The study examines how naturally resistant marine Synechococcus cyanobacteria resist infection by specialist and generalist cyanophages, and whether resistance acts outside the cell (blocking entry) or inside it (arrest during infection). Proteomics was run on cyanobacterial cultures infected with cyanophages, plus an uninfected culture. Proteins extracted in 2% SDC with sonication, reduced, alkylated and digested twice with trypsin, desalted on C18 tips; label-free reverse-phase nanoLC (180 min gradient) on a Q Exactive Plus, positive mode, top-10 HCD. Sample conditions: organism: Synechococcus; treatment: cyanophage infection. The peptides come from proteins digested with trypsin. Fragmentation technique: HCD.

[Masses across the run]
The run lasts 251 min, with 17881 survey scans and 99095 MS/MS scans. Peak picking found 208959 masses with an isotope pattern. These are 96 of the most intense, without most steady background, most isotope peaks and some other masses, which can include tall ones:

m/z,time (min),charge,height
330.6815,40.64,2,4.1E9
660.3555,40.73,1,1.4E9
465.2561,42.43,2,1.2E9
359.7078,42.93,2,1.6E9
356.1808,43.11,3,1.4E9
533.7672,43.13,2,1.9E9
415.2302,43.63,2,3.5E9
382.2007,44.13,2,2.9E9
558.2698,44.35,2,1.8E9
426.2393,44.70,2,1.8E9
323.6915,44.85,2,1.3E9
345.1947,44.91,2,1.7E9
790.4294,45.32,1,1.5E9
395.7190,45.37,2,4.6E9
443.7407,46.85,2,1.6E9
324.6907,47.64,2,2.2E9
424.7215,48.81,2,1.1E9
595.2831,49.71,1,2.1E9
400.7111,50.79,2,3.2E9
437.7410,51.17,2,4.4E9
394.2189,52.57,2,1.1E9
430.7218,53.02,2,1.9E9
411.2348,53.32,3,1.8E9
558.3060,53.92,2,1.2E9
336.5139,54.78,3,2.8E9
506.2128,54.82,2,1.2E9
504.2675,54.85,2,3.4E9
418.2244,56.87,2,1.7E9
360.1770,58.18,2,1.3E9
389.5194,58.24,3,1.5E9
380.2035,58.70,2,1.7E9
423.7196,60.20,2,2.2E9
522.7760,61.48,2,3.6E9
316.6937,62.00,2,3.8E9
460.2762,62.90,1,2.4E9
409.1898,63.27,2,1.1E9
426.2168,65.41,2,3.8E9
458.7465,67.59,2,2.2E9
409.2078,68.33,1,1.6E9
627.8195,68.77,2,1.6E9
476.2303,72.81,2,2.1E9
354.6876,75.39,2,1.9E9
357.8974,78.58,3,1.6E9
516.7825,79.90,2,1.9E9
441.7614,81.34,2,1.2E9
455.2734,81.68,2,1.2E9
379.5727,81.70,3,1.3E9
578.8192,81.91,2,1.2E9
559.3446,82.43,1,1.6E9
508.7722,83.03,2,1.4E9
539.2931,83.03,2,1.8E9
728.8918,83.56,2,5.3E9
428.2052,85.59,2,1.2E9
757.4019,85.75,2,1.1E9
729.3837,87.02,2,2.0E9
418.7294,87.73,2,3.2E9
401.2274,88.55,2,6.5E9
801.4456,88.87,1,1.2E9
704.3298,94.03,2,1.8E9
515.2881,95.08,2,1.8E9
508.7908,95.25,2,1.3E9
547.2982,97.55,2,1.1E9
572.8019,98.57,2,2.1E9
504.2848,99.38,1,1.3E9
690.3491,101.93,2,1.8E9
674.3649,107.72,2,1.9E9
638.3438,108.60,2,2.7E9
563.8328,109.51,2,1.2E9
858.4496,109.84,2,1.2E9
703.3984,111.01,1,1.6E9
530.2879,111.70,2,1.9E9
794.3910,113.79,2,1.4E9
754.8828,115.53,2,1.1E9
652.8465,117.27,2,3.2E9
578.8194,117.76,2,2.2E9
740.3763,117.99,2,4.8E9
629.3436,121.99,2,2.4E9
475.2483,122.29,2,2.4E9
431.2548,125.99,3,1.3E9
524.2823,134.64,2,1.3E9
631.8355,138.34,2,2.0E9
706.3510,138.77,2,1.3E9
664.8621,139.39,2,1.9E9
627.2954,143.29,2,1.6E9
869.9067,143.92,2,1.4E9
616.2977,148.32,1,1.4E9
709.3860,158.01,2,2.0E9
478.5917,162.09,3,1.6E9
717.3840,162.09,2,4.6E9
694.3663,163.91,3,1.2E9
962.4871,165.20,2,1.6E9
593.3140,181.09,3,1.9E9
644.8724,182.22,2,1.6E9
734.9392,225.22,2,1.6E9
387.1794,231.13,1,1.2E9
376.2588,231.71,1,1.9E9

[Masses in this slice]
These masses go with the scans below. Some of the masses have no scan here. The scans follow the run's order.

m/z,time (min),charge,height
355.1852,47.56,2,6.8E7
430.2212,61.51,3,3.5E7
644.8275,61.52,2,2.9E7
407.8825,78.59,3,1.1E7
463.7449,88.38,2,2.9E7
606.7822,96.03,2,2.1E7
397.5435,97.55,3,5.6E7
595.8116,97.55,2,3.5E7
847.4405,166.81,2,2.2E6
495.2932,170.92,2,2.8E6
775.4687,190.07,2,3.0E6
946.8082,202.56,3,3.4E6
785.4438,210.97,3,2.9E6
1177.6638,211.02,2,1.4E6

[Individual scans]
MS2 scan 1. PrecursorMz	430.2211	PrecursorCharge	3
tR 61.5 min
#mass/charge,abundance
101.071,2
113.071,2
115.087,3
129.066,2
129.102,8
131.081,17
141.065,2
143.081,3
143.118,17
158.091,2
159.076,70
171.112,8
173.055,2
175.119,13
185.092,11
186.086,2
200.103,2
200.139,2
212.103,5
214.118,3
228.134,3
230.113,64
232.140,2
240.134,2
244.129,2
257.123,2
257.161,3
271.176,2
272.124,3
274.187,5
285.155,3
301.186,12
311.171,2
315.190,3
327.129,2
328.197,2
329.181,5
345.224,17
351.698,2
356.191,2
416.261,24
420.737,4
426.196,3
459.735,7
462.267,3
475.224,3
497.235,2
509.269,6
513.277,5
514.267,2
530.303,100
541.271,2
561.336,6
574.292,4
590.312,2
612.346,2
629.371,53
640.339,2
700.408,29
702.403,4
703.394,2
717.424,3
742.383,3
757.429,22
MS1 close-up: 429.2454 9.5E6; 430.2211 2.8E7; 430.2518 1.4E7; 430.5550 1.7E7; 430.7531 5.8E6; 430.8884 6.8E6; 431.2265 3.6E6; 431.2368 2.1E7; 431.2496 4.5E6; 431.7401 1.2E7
What each peak is: 175.12 y(1) | 232.14 y(2) | 475.22 y(4) | 574.29 y(5) | 351.70 y(6)++ | 459.74 y(8)++ | 509.27 y(9)++ | 173.06 b(2) | 272.12 b(3) | 158.09 y(1)-NH3 | 244.13 a(3)
Suggested sequence: DGVVSEKVNEGR (probable)

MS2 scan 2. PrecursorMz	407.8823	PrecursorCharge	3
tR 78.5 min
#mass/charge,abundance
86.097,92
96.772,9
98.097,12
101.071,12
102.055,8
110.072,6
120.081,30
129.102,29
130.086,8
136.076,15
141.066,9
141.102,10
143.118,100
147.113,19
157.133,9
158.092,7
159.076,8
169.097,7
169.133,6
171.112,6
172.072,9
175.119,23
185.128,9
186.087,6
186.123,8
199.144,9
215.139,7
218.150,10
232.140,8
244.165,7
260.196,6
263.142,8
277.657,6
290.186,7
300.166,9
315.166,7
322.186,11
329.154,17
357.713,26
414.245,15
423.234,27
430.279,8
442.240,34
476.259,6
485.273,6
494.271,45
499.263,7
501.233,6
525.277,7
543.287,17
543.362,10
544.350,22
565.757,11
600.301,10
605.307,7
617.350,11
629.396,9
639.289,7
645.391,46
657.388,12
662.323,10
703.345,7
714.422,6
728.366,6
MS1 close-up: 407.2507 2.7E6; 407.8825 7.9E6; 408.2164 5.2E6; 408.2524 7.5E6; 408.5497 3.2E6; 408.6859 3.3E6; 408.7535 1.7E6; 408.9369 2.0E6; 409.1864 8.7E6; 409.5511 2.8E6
What each peak is: 175.12 y(1) | 322.19 y(2) | 423.23 y(3) | 494.27 y(4) | 329.15 b(3) | 442.24 b(4) | 543.29 b(5) | 600.30 b(6) | 728.37 b(7) | 158.09 y(1)-NH3 | 476.26 y(4)-H2O | 605.31 y(5)-NH3 | 662.32 y(6)-NH3 | 525.28 b(5)-H2O | 263.14 b(5)-H2O++ | 414.25 a(4) | 86.10 immonium L/I | 101.07 immonium Q | 120.08 immonium F
Suggested sequence: RDGLTGQATFR (confident)

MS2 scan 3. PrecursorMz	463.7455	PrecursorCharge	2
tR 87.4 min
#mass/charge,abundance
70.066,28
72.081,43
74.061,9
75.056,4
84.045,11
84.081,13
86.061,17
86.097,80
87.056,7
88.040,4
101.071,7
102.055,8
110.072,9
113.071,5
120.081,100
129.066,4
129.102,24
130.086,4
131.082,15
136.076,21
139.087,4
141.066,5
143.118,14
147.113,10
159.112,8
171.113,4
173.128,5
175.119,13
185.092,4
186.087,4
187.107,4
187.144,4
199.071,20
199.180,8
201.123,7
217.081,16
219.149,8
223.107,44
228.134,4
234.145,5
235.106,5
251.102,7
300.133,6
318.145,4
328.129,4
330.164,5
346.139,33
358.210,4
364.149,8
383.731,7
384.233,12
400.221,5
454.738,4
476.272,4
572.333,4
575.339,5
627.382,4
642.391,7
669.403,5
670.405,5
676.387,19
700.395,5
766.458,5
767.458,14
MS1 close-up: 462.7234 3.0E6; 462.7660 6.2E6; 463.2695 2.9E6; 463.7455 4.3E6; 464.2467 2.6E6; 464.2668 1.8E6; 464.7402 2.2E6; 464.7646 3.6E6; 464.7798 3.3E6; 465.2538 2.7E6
What each peak is: 147.11 y(1) | 234.15 y(2) | 476.27 y(4) | 575.34 y(5) | 676.39 y(6) | 251.10 b(2) | 129.10 y(1)-H2O | 130.09 y(1)-NH3 | 223.11 a(2) | 454.74 p-H2O++ | 330.16 int. TVE | 72.08 immonium V | 74.06 immonium T | 84.05 immonium E-H2O | 84.08 immonium K-NH3 | 86.10 immonium L/I | 102.06 immonium E | 136.08 immonium Y
Suggested sequence: SYTVELSK (confident)

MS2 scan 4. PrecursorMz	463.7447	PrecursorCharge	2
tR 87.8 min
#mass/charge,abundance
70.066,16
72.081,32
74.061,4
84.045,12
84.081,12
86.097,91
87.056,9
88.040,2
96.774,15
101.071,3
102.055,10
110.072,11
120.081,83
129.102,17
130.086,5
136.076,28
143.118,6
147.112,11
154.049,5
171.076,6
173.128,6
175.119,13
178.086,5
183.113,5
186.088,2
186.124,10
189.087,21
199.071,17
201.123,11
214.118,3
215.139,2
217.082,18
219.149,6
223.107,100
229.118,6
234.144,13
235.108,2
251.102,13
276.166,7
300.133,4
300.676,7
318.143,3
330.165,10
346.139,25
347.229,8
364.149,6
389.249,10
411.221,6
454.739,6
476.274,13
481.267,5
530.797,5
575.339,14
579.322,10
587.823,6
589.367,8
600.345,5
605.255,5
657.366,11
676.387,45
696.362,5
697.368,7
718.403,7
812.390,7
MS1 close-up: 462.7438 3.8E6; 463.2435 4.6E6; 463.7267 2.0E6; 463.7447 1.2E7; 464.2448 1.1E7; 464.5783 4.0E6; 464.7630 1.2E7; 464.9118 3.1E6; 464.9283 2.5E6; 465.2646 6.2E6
Same precursor as scan 3 and at about the same time. The peaks in common include that scan's b(2), y(1), y(2), y(4), y(5) and y(6).
What each peak is: 147.11 y(1) | 234.14 y(2) | 347.23 y(3) | 476.27 y(4) | 575.34 y(5) | 676.39 y(6) | 251.10 b(2) | 129.10 y(1)-H2O | 130.09 y(1)-NH3 | 411.22 y(7)-H2O++ | 223.11 a(2) | 454.74 p-H2O++ | 173.13 int. TV-CO | 183.11 int. TV-H2O | 201.12 int. TV | 229.12 int. VE | 330.17 int. TVE | 72.08 immonium V | 74.06 immonium T | 84.05 immonium E-H2O | 84.08 immonium K-NH3 | 86.10 immonium L/I | 102.06 immonium E | 136.08 immonium Y
Suggested sequence: SYTVELSK (confident)

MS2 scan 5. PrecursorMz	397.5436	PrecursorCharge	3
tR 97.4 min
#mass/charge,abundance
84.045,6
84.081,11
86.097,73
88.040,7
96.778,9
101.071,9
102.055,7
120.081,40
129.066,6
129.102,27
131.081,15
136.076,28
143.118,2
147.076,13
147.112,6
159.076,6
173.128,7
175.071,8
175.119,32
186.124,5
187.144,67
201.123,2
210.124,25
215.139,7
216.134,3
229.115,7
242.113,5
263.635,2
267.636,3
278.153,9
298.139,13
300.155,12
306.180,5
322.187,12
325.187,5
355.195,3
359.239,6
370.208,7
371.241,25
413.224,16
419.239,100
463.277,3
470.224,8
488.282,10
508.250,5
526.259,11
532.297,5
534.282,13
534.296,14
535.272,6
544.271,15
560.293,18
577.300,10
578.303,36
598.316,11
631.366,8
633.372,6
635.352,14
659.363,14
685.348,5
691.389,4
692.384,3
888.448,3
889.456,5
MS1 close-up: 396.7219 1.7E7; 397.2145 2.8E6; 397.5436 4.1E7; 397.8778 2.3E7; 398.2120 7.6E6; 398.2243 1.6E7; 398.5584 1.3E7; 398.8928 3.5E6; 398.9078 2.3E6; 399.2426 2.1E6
What each peak is: 175.12 y(1) | 322.19 y(2) | 419.24 y(3) | 210.12 y(3)++ | 267.64 y(4)++ | 888.45 y(8) | 175.07 b(2) | 544.27 b(6) | 526.26 b(6)-H2O | 263.64 b(6)-H2O++ | 147.08 a(2) | 242.11 int. PGS | 355.20 int. PGSI | 370.21 int. SKPG | 470.22 int. PGSID | 84.08 immonium K-NH3 | 86.10 immonium L/I | 88.04 immonium D | 120.08 immonium F
Suggested sequence: SSKPGSIDPFR (confident)

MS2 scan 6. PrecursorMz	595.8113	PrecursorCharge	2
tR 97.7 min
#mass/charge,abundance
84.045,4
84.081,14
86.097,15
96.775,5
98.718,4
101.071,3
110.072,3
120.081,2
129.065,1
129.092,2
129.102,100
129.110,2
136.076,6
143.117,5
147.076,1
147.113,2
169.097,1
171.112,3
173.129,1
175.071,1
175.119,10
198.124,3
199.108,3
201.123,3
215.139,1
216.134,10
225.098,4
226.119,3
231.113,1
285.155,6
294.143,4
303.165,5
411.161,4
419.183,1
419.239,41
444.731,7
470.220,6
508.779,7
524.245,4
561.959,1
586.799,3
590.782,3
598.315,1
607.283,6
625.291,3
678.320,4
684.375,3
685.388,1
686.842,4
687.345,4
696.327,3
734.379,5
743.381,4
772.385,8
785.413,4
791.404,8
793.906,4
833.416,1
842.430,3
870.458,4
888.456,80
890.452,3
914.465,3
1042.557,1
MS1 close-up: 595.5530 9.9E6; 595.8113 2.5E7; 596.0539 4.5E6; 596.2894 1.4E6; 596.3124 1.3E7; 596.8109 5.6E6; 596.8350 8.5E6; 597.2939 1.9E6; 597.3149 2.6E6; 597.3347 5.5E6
The same neutral mass as scan 5, in a different charge state and at about the same time. Recurring here: scan 5's b(2), y(1), y(3) and y(8).
What each peak is: 175.12 y(1) | 419.24 y(3) | 734.38 y(6) | 791.40 y(7) | 888.46 y(8) | 444.73 y(8)++ | 508.78 y(9)++ | 175.07 b(2) | 303.17 b(3) | 772.39 b(8) | 285.16 b(3)-H2O | 147.08 a(2) | 173.13 int. SI-CO | 198.12 int. SK-H2O | 201.12 int. SI | 216.13 int. SK | 470.22 int. PGSID | 84.08 immonium K-NH3 | 86.10 immonium L/I | 120.08 immonium F
Suggested sequence: SSKPGSIDPFR (confident)

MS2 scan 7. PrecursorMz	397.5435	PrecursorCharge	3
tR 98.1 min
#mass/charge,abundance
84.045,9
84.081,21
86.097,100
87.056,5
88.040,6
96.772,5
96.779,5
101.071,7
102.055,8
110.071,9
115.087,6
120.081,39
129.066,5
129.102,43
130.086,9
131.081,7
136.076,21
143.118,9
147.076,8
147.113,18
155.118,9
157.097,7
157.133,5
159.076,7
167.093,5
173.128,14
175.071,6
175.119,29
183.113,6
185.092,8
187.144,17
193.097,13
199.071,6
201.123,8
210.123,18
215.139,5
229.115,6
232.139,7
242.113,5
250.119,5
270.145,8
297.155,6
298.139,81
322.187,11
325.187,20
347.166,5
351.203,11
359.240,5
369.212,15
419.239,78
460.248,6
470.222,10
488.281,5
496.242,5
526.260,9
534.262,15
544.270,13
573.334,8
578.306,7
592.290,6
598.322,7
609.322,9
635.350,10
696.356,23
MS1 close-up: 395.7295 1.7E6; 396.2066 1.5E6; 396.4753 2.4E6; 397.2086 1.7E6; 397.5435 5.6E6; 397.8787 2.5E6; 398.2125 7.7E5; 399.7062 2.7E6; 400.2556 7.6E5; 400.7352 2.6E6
The same precursor as scan 5. The peaks in common include scan 5's b(2), b(6), y(1), y(2), y(3) and y(3)++.
What each peak is: 175.12 y(1) | 322.19 y(2) | 419.24 y(3) | 210.12 y(3)++ | 534.26 y(4) | 175.07 b(2) | 544.27 b(6) | 526.26 b(6)-H2O | 147.08 a(2) | 242.11 int. PGS | 470.22 int. PGSID | 84.08 immonium K-NH3 | 86.10 immonium L/I | 88.04 immonium D | 120.08 immonium F
Suggested sequence: SSKPGSIDPFR (confident)

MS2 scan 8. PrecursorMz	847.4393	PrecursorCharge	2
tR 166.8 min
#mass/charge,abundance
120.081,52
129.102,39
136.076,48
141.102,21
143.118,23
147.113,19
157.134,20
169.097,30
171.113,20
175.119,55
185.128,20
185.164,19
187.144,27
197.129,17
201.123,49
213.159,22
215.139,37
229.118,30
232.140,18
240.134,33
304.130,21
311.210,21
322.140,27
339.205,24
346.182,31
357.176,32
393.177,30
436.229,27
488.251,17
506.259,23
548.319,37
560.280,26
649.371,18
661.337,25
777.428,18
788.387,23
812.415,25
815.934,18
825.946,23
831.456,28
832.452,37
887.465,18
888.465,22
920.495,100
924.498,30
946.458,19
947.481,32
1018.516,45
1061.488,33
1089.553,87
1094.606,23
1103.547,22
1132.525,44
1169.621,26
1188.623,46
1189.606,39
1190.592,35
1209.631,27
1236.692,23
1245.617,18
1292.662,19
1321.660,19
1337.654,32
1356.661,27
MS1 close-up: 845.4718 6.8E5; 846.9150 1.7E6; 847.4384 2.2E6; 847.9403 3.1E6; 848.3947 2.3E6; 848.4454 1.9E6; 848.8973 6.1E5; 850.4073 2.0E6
What each peak is: 175.12 y(1) | 832.45 y(7) | 947.48 y(8) | 1018.52 y(9) | 1089.55 y(10) | 1188.62 y(11) | 322.14 b(3) | 393.18 b(4) | 506.26 b(5) | 304.13 b(3)-H2O | 488.25 b(5)-H2O | 357.18 int. LNE | 136.08 immonium Y
Suggested sequence: ASYALVAADSTILNER (confident)

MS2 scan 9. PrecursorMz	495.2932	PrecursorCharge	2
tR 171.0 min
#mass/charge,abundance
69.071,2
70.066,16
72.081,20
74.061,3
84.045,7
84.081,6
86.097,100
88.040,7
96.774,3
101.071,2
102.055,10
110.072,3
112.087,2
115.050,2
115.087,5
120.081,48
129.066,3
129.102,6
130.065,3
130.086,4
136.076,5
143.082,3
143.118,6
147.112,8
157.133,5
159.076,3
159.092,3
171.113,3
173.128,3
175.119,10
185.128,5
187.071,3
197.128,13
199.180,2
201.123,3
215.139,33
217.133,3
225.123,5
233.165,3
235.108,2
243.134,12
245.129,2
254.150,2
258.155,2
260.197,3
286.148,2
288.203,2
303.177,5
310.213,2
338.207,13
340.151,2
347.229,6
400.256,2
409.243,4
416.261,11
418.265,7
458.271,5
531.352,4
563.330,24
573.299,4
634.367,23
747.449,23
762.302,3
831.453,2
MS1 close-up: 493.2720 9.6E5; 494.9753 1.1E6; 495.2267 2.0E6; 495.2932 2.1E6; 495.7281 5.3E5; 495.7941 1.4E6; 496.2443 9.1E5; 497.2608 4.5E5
What each peak is: 175.12 y(1) | 303.18 y(2) | 416.26 y(3) | 563.33 y(4) | 634.37 y(5) | 747.45 y(6) | 243.13 b(2) | 286.15 y(2)-NH3 | 225.12 b(2)-H2O | 338.21 b(3)-H2O | 409.24 b(4)-H2O | 102.06 a(1) | 215.14 a(2) | 157.13 int. LA-CO | 185.13 int. LA | 84.05 immonium E-H2O | 86.10 immonium L/I | 101.07 immonium Q | 112.09 immonium R-NH3 | 120.08 immonium F
Suggested sequence: EILAFLQR (confident)

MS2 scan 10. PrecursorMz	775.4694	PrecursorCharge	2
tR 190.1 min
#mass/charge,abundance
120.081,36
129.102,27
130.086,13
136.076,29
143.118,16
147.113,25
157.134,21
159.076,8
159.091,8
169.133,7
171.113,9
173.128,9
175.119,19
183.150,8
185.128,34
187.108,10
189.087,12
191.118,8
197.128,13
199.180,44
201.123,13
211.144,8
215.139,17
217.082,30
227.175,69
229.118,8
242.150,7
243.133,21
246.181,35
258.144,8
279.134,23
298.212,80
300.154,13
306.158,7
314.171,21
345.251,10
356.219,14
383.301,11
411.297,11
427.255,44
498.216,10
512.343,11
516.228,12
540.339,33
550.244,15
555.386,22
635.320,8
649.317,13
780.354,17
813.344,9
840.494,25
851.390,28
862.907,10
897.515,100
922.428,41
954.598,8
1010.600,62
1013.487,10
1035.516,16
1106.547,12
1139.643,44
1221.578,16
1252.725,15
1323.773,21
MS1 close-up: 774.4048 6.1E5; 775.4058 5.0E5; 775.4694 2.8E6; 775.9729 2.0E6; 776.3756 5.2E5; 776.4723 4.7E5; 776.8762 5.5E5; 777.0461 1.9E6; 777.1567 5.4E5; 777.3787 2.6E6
What each peak is: 147.11 y(1) | 246.18 y(2) | 345.25 y(3) | 555.39 y(5) | 840.49 y(8) | 897.52 y(9) | 1010.60 y(10) | 1139.64 y(11) | 1252.73 y(12) | 1323.77 y(13) | 227.18 b(2) | 298.21 b(3) | 411.30 b(4) | 540.34 b(5) | 129.10 y(1)-H2O | 130.09 y(1)-NH3 | 199.18 a(2) | 383.30 a(4) | 512.34 a(5) | 143.12 int. LG-CO | 157.13 int. LA-CO | 171.11 int. LG | 183.15 int. PL-CO | 185.13 int. LA | 211.14 int. PL | 215.14 int. LE-CO | 243.13 int. LE | 300.15 int. ELG | 314.17 int. ALE | 356.22 int. LEL | 427.26 int. LALE
Suggested sequence: ILALELGGNNPLVVK (confident)

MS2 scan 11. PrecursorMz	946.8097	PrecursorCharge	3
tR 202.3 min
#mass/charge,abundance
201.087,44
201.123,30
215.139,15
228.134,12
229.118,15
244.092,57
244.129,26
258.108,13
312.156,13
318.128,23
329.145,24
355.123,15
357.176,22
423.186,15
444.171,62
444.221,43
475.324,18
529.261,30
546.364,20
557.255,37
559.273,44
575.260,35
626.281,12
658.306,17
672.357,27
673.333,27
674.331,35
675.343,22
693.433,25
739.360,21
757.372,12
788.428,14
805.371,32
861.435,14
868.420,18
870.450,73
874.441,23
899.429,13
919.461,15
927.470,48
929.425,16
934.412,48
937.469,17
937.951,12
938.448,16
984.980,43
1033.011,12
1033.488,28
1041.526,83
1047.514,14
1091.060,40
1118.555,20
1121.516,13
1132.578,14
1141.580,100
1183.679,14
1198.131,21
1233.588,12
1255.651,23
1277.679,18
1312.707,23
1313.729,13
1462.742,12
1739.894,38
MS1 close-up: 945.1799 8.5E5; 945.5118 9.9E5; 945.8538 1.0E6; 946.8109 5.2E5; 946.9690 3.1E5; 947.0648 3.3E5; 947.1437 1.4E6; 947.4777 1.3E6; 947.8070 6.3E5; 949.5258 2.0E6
What each peak is: 475.32 y(4) | 546.36 y(5) | 693.43 y(6) | 1183.68 y(10) | 1312.71 y(11) | 1739.89 y(15) | 927.47 y(16)++ | 984.98 y(17)++ | 1041.53 y(18)++ | 1091.06 y(19)++ | 1141.58 y(20)++ | 1198.13 y(21)++ | 1255.65 y(22)++ | 201.09 b(2) | 329.15 b(3) | 444.17 b(4) | 557.26 b(5) | 658.31 b(6) | 757.37 b(7) | 870.45 b(8) | 861.44 y(15)-H2O++ | 1033.01 y(18)-NH3++ | 1132.58 y(20)-H2O++ | 739.36 b(7)-H2O | 529.26 a(5) | 201.12 int. TV | 215.14 int. IT | 229.12 int. DI | 244.09 int. QD | 258.11 int. EQ | 357.18 int. QDI
Suggested sequence: AEQDITVLDNPSNEEETFLFASIKK (confident)

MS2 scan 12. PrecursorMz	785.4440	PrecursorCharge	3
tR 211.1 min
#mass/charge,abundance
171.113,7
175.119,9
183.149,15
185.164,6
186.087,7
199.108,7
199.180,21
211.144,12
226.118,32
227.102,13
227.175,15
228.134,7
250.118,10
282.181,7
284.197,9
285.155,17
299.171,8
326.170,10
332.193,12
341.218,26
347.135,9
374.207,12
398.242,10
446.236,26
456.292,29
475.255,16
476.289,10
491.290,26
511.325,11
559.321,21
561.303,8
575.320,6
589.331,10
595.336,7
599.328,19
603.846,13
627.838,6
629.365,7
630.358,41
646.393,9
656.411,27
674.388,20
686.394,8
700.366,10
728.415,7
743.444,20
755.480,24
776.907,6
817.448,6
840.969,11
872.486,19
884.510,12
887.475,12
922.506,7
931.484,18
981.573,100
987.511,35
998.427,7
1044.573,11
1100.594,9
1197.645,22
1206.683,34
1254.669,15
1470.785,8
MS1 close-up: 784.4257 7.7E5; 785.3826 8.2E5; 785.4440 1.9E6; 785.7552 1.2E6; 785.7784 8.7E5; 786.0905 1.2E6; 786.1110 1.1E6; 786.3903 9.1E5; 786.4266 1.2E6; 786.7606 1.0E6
What each peak is: 175.12 y(1) | 456.29 y(4) | 656.41 y(6) | 755.48 y(7) | 981.57 y(9) | 491.29 y(9)++ | 1206.68 y(11) | 603.85 y(11)++ | 840.97 y(15)++ | 922.51 y(16)++ | 285.16 b(3) | 398.24 b(4) | 511.33 b(5) | 674.39 b(6) | 1470.79 b(13) | 595.34 y(11)-NH3++ | 646.39 a(6) | 282.18 int. IPA | 299.17 int. GQI | 326.17 int. PEV | 374.21 int. LYP | 475.26 int. PIYT | 700.37 int. PIYTPQ
Suggested sequence: VGQILYPIYTPQPEVSIPALR (confident)

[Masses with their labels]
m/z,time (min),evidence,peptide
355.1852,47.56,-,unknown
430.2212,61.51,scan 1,DGVVSEKVNEGR
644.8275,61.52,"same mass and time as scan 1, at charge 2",DGVVSEKVNEGR
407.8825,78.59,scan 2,RDGLTGQATFR
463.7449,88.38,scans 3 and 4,SYTVELSK
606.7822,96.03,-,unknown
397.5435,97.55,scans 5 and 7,SSKPGSIDPFR
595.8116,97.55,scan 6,SSKPGSIDPFR
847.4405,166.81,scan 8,ASYALVAADSTILNER
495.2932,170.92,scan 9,EILAFLQR
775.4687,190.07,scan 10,ILALELGGNNPLVVK
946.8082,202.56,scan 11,AEQDITVLDNPSNEEETFLFASIKK
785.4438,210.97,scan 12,VGQILYPIYTPQPEVSIPALR
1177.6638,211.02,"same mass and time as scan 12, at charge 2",VGQILYPIYTPQPEVSIPALR